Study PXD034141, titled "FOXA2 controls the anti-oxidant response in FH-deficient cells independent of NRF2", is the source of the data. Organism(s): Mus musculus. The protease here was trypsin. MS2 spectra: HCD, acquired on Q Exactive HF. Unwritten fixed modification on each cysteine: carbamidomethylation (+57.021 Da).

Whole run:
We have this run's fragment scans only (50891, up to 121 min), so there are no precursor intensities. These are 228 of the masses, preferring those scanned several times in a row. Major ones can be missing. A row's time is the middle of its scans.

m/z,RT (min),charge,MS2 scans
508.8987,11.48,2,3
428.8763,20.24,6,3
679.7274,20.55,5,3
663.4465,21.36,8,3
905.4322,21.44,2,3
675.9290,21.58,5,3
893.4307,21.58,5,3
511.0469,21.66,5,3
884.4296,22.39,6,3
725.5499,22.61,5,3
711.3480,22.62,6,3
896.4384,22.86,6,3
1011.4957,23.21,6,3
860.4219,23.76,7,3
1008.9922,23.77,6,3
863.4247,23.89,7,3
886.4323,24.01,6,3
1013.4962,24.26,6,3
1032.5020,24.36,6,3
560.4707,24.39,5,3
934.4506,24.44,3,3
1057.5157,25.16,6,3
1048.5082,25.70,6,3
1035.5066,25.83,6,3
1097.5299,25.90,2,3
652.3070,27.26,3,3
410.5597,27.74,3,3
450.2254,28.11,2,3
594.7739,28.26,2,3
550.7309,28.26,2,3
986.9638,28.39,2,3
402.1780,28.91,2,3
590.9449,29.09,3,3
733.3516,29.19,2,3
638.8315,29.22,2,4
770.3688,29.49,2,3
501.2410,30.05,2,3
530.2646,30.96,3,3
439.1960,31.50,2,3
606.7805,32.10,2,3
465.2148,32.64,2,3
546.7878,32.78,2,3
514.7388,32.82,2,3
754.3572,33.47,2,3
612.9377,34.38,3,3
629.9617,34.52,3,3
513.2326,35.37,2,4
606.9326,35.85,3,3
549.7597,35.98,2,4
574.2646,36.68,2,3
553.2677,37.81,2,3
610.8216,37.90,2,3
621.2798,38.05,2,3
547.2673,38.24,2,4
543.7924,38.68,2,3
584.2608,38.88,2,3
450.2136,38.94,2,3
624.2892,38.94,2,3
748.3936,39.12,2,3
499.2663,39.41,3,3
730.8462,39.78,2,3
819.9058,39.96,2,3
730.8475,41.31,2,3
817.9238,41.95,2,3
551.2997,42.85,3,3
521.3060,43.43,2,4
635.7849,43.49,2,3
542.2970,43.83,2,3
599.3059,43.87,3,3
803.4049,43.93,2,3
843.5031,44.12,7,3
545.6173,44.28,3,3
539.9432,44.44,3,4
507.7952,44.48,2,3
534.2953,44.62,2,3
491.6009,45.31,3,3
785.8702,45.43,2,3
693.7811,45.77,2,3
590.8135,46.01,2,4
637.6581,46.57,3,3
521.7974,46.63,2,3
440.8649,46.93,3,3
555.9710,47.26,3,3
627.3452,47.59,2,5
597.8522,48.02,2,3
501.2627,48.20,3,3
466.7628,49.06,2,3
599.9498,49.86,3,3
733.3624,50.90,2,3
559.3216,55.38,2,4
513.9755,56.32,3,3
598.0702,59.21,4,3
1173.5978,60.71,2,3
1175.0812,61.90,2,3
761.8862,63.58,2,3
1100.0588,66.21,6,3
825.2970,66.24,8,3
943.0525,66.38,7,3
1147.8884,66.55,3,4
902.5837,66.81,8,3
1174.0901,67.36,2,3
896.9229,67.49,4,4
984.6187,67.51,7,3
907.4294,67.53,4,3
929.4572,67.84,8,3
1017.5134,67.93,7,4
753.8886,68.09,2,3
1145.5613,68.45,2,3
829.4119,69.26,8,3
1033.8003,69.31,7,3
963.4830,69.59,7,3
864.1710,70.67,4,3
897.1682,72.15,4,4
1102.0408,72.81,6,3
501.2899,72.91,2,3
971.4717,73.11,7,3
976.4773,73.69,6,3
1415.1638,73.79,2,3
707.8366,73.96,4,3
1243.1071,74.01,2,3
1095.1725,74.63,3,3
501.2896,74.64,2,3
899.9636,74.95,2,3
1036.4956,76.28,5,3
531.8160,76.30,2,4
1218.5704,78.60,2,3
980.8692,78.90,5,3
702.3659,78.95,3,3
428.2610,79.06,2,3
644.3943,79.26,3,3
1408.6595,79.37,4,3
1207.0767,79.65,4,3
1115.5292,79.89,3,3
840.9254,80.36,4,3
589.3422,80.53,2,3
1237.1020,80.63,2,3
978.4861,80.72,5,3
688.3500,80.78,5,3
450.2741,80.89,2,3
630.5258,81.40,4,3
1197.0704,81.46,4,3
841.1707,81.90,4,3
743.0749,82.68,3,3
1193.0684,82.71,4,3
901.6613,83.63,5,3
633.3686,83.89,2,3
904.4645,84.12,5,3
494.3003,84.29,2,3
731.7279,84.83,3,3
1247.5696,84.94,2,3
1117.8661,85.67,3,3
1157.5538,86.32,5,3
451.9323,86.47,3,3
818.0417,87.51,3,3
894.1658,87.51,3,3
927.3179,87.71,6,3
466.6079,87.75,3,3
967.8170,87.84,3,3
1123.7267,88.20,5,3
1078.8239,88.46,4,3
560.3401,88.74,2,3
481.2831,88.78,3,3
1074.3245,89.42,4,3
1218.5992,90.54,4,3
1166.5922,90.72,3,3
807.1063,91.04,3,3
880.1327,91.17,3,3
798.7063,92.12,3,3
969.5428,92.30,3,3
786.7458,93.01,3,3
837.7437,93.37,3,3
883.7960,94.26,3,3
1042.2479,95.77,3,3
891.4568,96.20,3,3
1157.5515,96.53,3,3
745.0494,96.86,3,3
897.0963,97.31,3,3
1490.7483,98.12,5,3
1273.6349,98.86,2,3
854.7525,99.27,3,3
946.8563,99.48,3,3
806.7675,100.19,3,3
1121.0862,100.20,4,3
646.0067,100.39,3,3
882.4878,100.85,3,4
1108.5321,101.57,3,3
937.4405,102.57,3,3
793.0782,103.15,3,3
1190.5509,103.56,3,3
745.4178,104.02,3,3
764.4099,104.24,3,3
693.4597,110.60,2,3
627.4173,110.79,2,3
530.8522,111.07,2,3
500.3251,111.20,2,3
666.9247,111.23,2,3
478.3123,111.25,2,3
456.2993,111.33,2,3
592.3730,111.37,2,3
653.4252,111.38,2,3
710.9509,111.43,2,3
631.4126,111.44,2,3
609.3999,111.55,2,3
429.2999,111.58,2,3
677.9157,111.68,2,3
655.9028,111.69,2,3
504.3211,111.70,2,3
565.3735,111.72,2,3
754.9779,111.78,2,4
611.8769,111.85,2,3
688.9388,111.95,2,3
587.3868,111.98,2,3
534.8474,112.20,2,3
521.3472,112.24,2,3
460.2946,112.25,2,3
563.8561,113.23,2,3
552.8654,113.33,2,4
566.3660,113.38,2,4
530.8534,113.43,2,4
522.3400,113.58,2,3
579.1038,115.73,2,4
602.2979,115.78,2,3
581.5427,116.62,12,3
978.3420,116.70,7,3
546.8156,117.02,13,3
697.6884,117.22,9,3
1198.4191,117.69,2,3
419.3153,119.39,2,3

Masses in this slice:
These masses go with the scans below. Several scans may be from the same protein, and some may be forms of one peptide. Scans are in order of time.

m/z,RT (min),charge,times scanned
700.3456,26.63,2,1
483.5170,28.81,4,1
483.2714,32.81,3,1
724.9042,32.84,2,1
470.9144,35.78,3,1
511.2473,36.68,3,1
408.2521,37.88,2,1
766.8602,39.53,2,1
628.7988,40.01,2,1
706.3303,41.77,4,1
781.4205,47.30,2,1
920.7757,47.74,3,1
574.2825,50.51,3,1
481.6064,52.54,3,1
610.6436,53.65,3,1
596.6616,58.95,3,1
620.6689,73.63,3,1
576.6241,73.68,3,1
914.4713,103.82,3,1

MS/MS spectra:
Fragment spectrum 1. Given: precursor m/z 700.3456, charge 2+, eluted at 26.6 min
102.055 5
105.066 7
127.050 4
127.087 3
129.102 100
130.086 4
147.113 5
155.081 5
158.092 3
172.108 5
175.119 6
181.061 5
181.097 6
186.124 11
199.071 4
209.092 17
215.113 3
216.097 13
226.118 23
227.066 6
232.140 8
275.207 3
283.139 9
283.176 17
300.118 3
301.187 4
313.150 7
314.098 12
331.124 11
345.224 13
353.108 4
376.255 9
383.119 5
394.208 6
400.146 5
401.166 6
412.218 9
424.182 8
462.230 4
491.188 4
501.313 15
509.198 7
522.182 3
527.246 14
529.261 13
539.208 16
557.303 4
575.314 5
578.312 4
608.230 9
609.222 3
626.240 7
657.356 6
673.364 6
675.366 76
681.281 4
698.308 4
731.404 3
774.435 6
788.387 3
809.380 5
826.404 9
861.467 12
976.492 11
Best candidate: (-17.03)-QPSQDSVPSDTKK
P(correct): 90%
Runners-up: nothing close
Protein: Probable RNA-binding protein 19 (Rbm19, Q8R3C6)
Fragment annotation: y1-H2O 129.102 | y6 675.366 | b2 209.092 | b5 539.208 | int. PSDTK 529.261 | y8 861.467 | y9 976.492 | int. SQD 331.124 | y3 376.255 | b6-H2O 608.230 | b4 424.182 | b6 626.240 | int. PSQ 313.150 | int. PSDT 401.166 | a2 181.097 | y6-H2O 657.356 | y7 774.435 | y1 147.113 | y1-NH3 130.086 | y5 578.312 | int. PSD 300.118 | y2 275.207 | b5-NH3 522.182

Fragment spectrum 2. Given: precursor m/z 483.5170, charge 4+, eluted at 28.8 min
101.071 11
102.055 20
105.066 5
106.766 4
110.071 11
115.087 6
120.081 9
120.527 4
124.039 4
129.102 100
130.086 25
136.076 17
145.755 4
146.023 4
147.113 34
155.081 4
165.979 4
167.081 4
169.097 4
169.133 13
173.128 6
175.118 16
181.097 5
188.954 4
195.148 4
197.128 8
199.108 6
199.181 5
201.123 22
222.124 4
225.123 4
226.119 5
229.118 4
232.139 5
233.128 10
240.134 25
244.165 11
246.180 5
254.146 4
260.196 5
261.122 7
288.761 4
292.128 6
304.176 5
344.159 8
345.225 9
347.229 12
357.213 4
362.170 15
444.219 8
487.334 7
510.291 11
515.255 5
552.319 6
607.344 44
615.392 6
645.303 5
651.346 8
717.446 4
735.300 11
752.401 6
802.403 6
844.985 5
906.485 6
Best candidate: VEKPVSQKEPTTPYTVK
P(correct): 99%
Runners-up: nothing close
Protein: Probable RNA-binding protein 19 (Rbm19, Q8R3C6)
Fragment annotation: y1-H2O 129.102 | y5 607.344 | y1 147.113 | y1-NH3 130.086 | a2 201.123 | Imm-E 102.055 | Imm-Y 136.076 | int. TPY 362.170 | y3 347.229 | Imm-Q 101.071 | y4 510.291 | int. TPY-H2O 344.159 | y8 906.485 | y5++ 304.176 | y2 246.180 | b2 229.118 | b3 357.213

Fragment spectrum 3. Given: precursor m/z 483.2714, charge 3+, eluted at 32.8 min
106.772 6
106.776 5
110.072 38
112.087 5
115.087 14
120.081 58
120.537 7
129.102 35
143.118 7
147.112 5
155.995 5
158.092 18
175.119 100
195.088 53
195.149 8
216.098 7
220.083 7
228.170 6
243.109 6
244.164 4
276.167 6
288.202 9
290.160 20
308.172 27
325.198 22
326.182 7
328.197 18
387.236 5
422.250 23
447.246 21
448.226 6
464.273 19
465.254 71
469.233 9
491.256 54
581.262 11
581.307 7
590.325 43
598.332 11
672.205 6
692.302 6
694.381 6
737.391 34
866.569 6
Best candidate: LKNQNIFVSQTR
P(correct): 98%
Runners-up: nothing close
Protein: RNA-binding protein 28 (Rbm28, Q8CGC6)
Fragment annotation: y1 175.119 | Imm-F 120.081 | y4 491.256 | y5 590.325 | y6 737.391 | y1-NH3 158.092 | b5 598.332 | b5-NH3 581.307 | y2 276.167 | b6-NH3 694.381 | Imm-R-NH3 112.087

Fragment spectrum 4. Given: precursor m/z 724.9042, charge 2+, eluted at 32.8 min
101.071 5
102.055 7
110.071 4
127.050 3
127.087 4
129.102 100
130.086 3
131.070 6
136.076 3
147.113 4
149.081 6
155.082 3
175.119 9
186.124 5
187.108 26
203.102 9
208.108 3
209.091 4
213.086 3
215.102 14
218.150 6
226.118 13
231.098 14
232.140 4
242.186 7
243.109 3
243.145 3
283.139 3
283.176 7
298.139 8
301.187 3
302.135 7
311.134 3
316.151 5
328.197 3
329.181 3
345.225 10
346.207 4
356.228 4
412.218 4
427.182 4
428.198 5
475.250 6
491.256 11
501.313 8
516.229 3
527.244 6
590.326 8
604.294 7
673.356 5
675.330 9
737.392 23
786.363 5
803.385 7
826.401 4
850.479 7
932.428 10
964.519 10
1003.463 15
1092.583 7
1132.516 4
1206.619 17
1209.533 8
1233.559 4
Best candidate: LKNQNIFVSQTR via the M+1 peak
P(correct): 99%
Runners-up: nothing close
Protein: RNA-binding protein 28 (Rbm28, Q8CGC6)
Fragment annotation: y6 737.392 | y10 1206.619 | y4 491.256 | y8 964.519 | y1 175.119 | y5 590.326 | b2 242.186 | y7 850.479 | y9 1092.583 | Imm-Q 101.071 | b3 356.228

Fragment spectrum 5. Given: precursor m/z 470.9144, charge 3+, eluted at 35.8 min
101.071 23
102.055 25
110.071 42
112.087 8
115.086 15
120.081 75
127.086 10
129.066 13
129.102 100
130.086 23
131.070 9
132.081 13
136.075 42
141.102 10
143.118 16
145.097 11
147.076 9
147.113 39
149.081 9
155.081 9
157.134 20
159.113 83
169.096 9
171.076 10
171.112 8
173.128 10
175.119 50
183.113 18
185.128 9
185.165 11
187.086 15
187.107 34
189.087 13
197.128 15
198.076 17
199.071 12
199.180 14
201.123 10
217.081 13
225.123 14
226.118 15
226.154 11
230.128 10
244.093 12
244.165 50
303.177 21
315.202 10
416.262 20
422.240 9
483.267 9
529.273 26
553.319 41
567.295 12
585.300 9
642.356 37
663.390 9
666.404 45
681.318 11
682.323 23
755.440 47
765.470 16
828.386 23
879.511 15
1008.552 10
Best candidate: VSSEENVLHIQR
P(correct): 99%
Runners-up: nothing close
Protein: U3 small nucleolar RNA-associated protein 14 homolog B (Utp14b, Q6EJB6)
Fragment annotation: a2 159.113 | y1 175.119 | y5 666.404 | Imm-H 110.071 | y4 553.319 | b2 187.107 | Imm-E 102.055 | Imm-Q 101.071 | y2 303.177 | y3 416.262 | y6 765.470 | y7 879.511 | y8 1008.552 | b2-H2O 169.096 | Imm-R-NH3 112.087

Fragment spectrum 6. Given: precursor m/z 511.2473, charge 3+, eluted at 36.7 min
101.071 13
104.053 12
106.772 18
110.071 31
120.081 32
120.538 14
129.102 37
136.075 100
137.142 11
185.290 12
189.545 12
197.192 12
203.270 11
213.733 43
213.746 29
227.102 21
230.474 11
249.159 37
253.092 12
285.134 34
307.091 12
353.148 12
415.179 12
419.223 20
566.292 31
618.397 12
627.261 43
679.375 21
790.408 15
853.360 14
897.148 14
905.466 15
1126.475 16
Best candidate: HFNNNPEIFGSQK
P(correct): 90%
Runners-up: nothing close
Protein: RNA-binding protein 28 (Rbm28, Q8CGC6)
Fragment annotation: b5 627.261 | y1-H2O 129.102 | b2 285.134 | Imm-F 120.081 | Imm-H 110.071 | y5 566.292 | y6 679.375 | y4 419.223 | y7-H2O 790.408 | y8 905.466 | b7 853.360 | Imm-Q 101.071

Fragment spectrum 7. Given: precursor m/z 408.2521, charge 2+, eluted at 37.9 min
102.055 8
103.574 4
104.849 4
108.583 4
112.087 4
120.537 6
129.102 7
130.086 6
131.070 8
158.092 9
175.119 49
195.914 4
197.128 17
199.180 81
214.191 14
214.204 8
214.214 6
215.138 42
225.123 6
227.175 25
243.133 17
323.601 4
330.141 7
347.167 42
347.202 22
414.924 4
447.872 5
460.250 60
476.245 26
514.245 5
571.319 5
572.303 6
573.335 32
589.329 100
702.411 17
Best candidate: LLLEATR
P(correct): 99%
Runners-up: nothing close
Protein: RNA-binding protein 28 (Rbm28, Q8CGC6)
Fragment annotation: y5 589.329 | a2 199.180 | y1 175.119 | int. LE-CO 215.138 | y4 476.245 | b2 227.175 | y3 347.202 | int. LE 243.133 | y6 702.411 | y1-NH3 158.092 | Imm-E 102.055 | int. LE-H2O 225.123 | y5-NH3 572.303 | y5-H2O 571.319 | Imm-R-NH3 112.087

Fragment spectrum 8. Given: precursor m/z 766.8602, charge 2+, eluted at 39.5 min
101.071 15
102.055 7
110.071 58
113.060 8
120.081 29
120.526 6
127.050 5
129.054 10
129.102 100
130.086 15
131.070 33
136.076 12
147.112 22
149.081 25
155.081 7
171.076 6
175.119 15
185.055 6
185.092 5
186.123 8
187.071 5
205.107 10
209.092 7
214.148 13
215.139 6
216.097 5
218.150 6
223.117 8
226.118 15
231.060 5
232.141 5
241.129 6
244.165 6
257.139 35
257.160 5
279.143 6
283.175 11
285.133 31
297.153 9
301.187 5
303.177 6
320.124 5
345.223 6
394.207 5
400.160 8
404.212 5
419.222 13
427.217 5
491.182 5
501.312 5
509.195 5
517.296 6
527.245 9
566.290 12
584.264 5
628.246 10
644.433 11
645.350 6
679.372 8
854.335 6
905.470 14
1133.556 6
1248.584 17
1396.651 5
Relative to scan 6, this peptide measures about 0.99 Da heavier. Shared peaks include that scan's b2, y4, y5, y6 and y8. Shifted by that mass: scan 6's b5 to 628.246, b7 to 854.335.
Best candidate: HFN(+0.98)NNPEIFGSQK
P(correct): 98%
Runners-up: nothing close
Protein: RNA-binding protein 28 (Rbm28, Q8CGC6)
Fragment annotation: y1-H2O 129.102 | Imm-H 110.071 | a2 257.139 | b2 285.133 | Imm-F 120.081 | y1 147.112 | y11 1248.584 | Imm-Q 101.071 | y1-NH3 130.086 | y8 905.470 | y4 419.222 | y5 566.290 | b5 628.246 | y6 679.372 | b3 400.160 | Imm-E 102.055 | b7 854.335 | y10 1133.556 | y2-H2O 257.160

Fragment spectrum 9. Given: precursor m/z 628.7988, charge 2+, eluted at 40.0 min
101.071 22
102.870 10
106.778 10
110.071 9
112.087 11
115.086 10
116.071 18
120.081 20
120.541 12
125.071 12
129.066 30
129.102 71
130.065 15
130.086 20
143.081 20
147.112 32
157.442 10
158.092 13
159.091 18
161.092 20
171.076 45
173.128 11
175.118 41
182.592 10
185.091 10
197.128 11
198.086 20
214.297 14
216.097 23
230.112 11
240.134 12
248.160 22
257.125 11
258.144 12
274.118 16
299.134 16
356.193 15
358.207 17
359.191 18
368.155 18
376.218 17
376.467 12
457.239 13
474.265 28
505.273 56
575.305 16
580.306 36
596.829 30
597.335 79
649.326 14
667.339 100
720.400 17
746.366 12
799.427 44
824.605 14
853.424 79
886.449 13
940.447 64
Best candidate: AGSTSWSGFQTK
P(correct): 99%
Runners-up: nothing close
Protein: RNA-binding protein 28 (Rbm28, Q8CGC6)
Fragment annotation: y6 667.339 | y7 853.424 | y1-H2O 129.102 | y8 940.447 | y4-H2O 505.273 | y5 580.306 | y1 147.112 | b2 129.066 | b3 216.097 | a2 101.071 | y2 248.160 | Imm-F 120.081 | y1-NH3 130.086 | b3-H2O 198.086 | y3-NH3 359.191 | Imm-W 159.091 | y3-H2O 358.207 | y3 376.218 | int. SW 274.118 | b4-H2O 299.134 | y6-H2O 649.326 | int. QT 230.112

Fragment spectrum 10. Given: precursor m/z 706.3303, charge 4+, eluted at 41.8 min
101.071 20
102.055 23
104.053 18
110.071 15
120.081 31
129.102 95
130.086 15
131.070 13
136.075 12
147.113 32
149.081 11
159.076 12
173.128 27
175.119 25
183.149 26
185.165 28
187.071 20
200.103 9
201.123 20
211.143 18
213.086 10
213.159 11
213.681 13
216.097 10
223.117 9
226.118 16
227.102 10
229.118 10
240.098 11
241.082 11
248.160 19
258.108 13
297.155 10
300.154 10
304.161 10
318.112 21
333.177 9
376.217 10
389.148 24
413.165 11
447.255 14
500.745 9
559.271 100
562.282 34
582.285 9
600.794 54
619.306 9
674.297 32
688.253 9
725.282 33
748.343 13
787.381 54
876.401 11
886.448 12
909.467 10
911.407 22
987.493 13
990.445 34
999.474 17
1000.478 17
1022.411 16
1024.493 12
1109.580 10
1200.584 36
Best candidate: DSQHEQPAEKAEVEQETVLDPEGEK
P(correct): 90%
Runners-up: nothing close
Protein: Probable RNA-binding protein 19 (Rbm19, Q8R3C6)
Fragment annotation: y5 559.271 | y1-H2O 129.102 | y7 787.381 | b6 725.282 | y1 147.113 | y6 674.297 | Imm-E 102.055 | Imm-Q 101.071 | b9 1022.411 | Imm-H 110.071 | y1-NH3 130.086 | y9 987.493 | y8 886.448 | int. PEGE 413.165 | int. QPA 297.155 | int. AEV 300.154 | y3 333.177
Another precursor seems to contribute: LVPLNQESVEER, 2+, precursor 706.87. Ions: y1 175.119 | b2 213.159 | y2 304.161 | y5 619.306 | y6 748.343 | y7 876.401 | y8 990.445 | b10 1109.580 | y10 1200.584

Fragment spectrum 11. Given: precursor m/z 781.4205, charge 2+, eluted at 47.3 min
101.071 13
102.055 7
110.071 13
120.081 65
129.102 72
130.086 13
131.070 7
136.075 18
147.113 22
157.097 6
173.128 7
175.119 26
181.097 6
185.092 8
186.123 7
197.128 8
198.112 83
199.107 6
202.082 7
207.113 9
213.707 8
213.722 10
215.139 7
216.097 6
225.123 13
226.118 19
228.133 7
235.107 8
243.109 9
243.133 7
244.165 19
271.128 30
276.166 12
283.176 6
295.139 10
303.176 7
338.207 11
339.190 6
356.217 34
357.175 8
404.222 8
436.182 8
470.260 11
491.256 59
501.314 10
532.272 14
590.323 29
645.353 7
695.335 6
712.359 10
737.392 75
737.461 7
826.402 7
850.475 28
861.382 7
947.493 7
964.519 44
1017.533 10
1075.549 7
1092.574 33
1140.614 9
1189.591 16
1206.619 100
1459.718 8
Compared with scan 3, this peptide measures about 114.03 Da heavier. Recurring here: scan 3's y1, y2, y4, y5 and y6. Moved by the same mass: scan 3's b5 to 712.359.
Best candidate: LK(+114.03)NQNIFVSQTR
P(correct): 90%
Runners-up: nothing close
Protein: RNA-binding protein 28 (Rbm28, Q8CGC6)
Fragment annotation: y10 1206.619 | y6 737.392 | Imm-F 120.081 | y4 491.256 | y8 964.519 | b2 356.217 | y9 1092.574 | y5 590.323 | y7 850.475 | y1 175.119 | y10-NH3 1189.591 | Imm-Q 101.071 | y2 276.166 | b3 470.260 | b2-H2O 338.207 | b5 712.359 | int. NQ 243.109 | int. K(+114.03)N 357.175 | y3 404.222 | y9-NH3 1075.549 | y8-NH3 947.493 | int. NI 228.133 | b2-NH3 339.190 | b5-NH3 695.335 | int. SQ 216.097

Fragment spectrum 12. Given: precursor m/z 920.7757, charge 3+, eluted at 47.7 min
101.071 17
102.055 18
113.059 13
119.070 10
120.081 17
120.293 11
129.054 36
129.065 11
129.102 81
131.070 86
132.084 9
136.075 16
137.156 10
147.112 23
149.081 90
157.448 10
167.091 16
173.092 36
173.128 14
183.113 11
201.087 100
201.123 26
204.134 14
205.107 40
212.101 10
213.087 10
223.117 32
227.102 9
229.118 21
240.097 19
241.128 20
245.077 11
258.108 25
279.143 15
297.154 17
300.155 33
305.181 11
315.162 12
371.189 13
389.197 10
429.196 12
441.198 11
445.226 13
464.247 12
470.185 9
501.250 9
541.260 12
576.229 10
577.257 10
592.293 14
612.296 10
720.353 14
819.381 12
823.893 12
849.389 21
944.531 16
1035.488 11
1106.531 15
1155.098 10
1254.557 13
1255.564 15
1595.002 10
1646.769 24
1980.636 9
Best candidate: AEVEQETVLDPEGEKASVEGAEASTGK
P(correct): 90%
Runners-up: nothing close
Protein: Probable RNA-binding protein 19 (Rbm19, Q8R3C6)
Fragment annotation: b2 201.087 | y1-H2O 129.102 | a2 173.092 | b3 300.155 | int. EGA 258.108 | y17 1646.769 | y1 147.112 | y9 849.389 | int. EGA-H2O 240.097 | Imm-E 102.055 | Imm-Q 101.071 | y12 1106.531 | y2 204.134 | y6 592.293 | y8 720.353 | y17++ 823.893 | int. PEGEK 541.260 | b15-NH3++ 819.381 | b4 429.196 | y11 1035.488 | y3 305.181 | int. PEGEKA 612.296

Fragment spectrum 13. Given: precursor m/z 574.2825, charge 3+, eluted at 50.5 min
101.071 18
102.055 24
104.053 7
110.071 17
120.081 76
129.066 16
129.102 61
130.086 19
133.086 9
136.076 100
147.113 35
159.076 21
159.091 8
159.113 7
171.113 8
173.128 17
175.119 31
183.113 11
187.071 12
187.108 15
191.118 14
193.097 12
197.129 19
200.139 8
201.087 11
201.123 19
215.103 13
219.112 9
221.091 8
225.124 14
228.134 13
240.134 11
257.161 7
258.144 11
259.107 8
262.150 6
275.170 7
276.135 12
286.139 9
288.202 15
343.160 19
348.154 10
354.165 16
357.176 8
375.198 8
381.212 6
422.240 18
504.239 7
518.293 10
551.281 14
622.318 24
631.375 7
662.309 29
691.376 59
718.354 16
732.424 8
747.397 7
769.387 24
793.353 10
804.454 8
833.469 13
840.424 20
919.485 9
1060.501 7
Best candidate: M(+15.99)KGQSLGYAFAEFQK
P(correct): 99%
Runners-up: nothing close
Protein: RNA-binding protein 28 (Rbm28, Q8CGC6)
Fragment annotation: Imm-Y 136.076 | Imm-F 120.081 | y1-H2O 129.102 | y1 147.113 | Imm-E 102.055 | y6 769.387 | y5 622.318 | y7 840.424 | y1-NH3 130.086 | Imm-Q 101.071 | y3 422.240 | b7 718.354 | y4 551.281 | b2 276.135 | y2-NH3 258.144 | int. FAE 348.154 | b2-NH3 259.107 | y2 275.170 | y9 1060.501 | Imm-M 104.053 | y2-H2O 257.161

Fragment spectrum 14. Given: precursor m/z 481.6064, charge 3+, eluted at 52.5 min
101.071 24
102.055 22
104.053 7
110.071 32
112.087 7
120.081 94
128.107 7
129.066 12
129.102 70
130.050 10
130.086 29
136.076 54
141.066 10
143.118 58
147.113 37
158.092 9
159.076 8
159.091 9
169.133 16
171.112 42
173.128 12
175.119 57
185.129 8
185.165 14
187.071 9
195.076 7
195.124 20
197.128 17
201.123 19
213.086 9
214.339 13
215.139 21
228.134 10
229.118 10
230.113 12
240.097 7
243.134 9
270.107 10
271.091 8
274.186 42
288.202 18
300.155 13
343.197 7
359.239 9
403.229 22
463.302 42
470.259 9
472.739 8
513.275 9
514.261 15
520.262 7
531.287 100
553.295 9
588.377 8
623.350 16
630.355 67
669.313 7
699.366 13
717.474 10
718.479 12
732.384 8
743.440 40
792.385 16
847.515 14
Best candidate: VALGETQLVQEVR via the M+1 peak
P(correct): 99%
Runners-up: nothing close
Protein: Probable RNA-binding protein 19 (Rbm19, Q8R3C6)
Fragment annotation: y4 531.287 | y5 630.355 | a2 143.118 | y1 175.119 | y2 274.186 | b2 171.112 | y6 743.440 | Imm-Q 101.071 | y3 403.229 | Imm-E 102.055 | y4-NH3 514.261 | b7 699.366 | int. LGE 300.155 | y1-NH3 158.092 | y4-H2O 513.275 | b5 470.259 | b6-H2O 553.295 | int. TQL 343.197 | Imm-R-NH3 112.087

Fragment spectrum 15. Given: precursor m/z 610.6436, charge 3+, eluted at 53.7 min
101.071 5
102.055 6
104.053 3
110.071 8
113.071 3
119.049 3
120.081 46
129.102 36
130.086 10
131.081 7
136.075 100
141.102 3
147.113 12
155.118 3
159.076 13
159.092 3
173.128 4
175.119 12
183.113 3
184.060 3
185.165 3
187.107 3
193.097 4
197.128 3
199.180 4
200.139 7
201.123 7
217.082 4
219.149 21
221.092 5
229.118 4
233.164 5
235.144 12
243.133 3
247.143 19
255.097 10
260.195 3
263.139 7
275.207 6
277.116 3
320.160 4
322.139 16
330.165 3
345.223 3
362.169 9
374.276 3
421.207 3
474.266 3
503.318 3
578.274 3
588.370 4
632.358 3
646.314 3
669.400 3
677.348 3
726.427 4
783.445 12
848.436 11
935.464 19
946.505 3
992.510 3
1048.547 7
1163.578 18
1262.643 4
Best candidate: TGYVFVDLSSEEEVKK
P(correct): 99%
Runners-up: nothing close
Protein: Probable RNA-binding protein 19 (Rbm19, Q8R3C6)
Fragment annotation: Imm-Y 136.075 | Imm-F 120.081 | y1-H2O 129.102 | int. VF-CO 219.149 | int. VF 247.143 | y8 935.464 | y10 1163.578 | b3 322.139 | b2 159.076 | int. YV-CO 235.144 | y1 147.113 | y7 848.436 | y1-NH3 130.086 | int. FVD 362.169 | a2 131.081 | int. YV 263.139 | int. LS 201.123 | y9 1048.547 | Imm-E 102.055 | y2 275.207 | int. GY 221.092 | int. GYV 320.160 | int. GY-CO 193.097 | int. SE 217.082 | y11 1262.643 | int. DL 229.118 | int. LS-CO 173.128 | b4 421.207 | y5 632.358 | int. LS-H2O 183.113 | y3 374.276 | y4 503.318

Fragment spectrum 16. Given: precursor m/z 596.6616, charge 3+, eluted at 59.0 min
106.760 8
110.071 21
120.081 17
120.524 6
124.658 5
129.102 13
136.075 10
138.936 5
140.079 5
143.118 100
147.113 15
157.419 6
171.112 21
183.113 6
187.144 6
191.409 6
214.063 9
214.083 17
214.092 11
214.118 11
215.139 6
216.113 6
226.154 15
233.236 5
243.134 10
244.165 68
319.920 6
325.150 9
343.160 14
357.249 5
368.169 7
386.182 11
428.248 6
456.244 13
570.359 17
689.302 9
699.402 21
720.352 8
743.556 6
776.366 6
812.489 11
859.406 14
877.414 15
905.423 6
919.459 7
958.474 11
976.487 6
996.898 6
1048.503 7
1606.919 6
Best candidate: AVFTHYGTVLEVNIPK
P(correct): 99%
Runners-up: nothing close
Protein: RNA-binding protein 28 (Rbm28, Q8CGC6)
Fragment annotation: a2 143.118 | y2 244.165 | b2 171.112 | y6 699.402 | Imm-H 110.071 | Imm-F 120.081 | y5 570.359 | b8 877.414 | y1 147.113 | y2-H2O 226.154 | b8-H2O 859.406 | int. EVN 343.160 | int. LEVN 456.244 | y1-H2O 129.102 | y7 812.489 | int. VN 214.118 | int. FTH 386.182 | b9-H2O 958.474 | int. LE 243.134 | Imm-Y 136.075 | int. EVN-H2O 325.150 | int. FTH-H2O 368.169 | int. LE-CO 215.139 | b7 776.366 | b9 976.487 | y3 357.249

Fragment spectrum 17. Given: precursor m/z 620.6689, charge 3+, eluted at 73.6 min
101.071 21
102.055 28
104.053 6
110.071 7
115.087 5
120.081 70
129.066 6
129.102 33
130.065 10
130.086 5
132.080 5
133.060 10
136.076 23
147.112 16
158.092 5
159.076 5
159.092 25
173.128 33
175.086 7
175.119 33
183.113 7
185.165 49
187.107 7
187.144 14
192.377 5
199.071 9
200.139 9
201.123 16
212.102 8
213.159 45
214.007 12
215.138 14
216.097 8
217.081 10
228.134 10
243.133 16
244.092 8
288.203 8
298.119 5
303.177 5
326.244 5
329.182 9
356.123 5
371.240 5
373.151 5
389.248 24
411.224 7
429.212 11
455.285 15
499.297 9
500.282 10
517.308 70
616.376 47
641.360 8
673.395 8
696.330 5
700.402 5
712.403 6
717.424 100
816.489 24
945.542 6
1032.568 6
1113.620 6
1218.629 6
Best candidate: LVLEWADSEVTVQTLR via the M+1 peak
P(correct): 99%
Runners-up: nothing close
Protein: Probable RNA-binding protein 19 (Rbm19, Q8R3C6)
Fragment annotation: y6 717.424 | y4 517.308 | a2 185.165 | y5 616.376 | b2 213.159 | int. VT-CO 173.128 | y1 175.119 | Imm-E 102.055 | Imm-W 159.092 | y7 816.489 | y3 389.248 | Imm-Q 101.071 | int. VT 201.123 | int. LE 243.133 | b4 455.285 | int. TL 215.138 | int. TL-CO 187.144 | int. LEW 429.212 | y4-NH3 500.282 | int. SE 217.081 | int. VQ 228.134 | y4-H2O 499.297 | int. TVQ 329.182 | int. VQ-CO 200.139 | int. SE-H2O 199.071 | b5 641.360 | y2 288.203 | int. VT-H2O 183.113 | y8 945.542 | y11 1218.629 | y9 1032.568 | b6 712.403 | y6-NH3 700.402 | int. WAD 373.151 | b3 326.244 | y1-NH3 158.092 | y3-H2O 371.240

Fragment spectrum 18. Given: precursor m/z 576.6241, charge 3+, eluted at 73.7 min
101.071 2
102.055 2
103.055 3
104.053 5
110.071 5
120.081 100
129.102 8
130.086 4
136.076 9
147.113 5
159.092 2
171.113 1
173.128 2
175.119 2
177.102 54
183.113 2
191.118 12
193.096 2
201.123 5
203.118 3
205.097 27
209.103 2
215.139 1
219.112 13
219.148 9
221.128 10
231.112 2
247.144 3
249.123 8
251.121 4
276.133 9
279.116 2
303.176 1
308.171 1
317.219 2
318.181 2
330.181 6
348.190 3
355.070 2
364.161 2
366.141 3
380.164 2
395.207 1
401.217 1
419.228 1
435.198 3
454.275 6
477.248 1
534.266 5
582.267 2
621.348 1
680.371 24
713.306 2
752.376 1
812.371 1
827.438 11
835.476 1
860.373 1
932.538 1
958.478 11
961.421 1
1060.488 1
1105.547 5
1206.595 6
Best candidate: GFAFVTFMFPEHAVK
P(correct): 99%
Runners-up: nothing close
Protein: Probable RNA-binding protein 19 (Rbm19, Q8R3C6)
Fragment annotation: Imm-F 120.081 | a2 177.102 | b2 205.097 | y6 680.371 | int. FA 219.112 | int. FA-CO 191.118 | y7 827.438 | y8 958.478 | int. TF-CO 221.128 | b3 276.133 | int. FV-CO 219.148 | y1-H2O 129.102 | int. TF 249.123 | int. FVT-H2O 330.181 | y4 454.275 | y10 1206.595 | y9 1105.547 | int. PEHAV 534.266 | y1 147.113 | int. VT 201.123 | Imm-H 110.071 | Imm-M 104.053 | int. FM-CO 251.121 | y1-NH3 130.086 | int. PEHA 435.198 | int. FV 247.144 | int. FVT 348.190 | int. FM 279.116 | int. TFM 380.164 | int. VT-CO 173.128 | int. TF-H2O 231.112 | int. HA 209.103 | int. VT-H2O 183.113 | Imm-E 102.055 | y3 317.219 | int. AFV 318.181 | int. PEH 364.161 | int. AV 171.113 | int. HAV 308.171 | int. AFVT 419.228 | b7-H2O 752.376

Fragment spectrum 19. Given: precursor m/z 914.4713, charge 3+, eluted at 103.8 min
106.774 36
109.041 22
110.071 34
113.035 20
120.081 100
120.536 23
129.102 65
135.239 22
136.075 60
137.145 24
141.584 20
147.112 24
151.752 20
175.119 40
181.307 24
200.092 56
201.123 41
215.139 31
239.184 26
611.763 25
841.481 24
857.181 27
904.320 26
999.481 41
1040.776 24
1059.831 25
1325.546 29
Best candidate: none found

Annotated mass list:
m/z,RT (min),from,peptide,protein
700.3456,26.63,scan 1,(-17.03)-QPSQDSVPSDTKK,Rbm19
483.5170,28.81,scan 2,VEKPVSQKEPTTPYTVK,Rbm19
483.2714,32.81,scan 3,LKNQNIFVSQTR,Rbm28
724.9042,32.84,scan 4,LKNQNIFVSQTR via the M+1 peak,Rbm28
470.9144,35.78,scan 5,VSSEENVLHIQR,Utp14b
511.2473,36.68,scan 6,HFNNNPEIFGSQK,Rbm28
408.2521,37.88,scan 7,LLLEATR,Rbm28
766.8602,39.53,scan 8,HFN(+0.98)NNPEIFGSQK,Rbm28
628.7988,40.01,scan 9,AGSTSWSGFQTK,Rbm28
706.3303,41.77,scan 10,DSQHEQPAEKAEVEQETVLDPEGEK,Rbm19
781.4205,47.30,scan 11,LK(+114.03)NQNIFVSQTR,Rbm28
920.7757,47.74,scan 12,AEVEQETVLDPEGEKASVEGAEASTGK,Rbm19
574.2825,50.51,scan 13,M(+15.99)KGQSLGYAFAEFQK,Rbm28
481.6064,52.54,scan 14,VALGETQLVQEVR via the M+1 peak,Rbm19
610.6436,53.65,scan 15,TGYVFVDLSSEEEVKK,Rbm19
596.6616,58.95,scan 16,AVFTHYGTVLEVNIPK,Rbm28
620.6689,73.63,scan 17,LVLEWADSEVTVQTLR via the M+1 peak,Rbm19
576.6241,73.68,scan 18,GFAFVTFMFPEHAVK,Rbm19
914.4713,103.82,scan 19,unlabelled,-

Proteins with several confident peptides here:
- Scans 1, 2, 10, 12, 14, 15, 17 and 18: 8 peptides of Probable RNA-binding protein 19 (Rbm19, Q8R3C6). These scans cover residues 101-113, 280-296, 332-347, 442-456, 549-561, 667-703 and 897-912 of its 952 residues.
- Scans 3, 4, 6, 7, 8, 9, 11, 13 and 16: 6 peptides of RNA-binding protein 28 (Rbm28, Q8CGC6). These scans cover residues 132-147, 467-478, 496-502, 525-539, 549-561 and 632-643 of its 750 residues.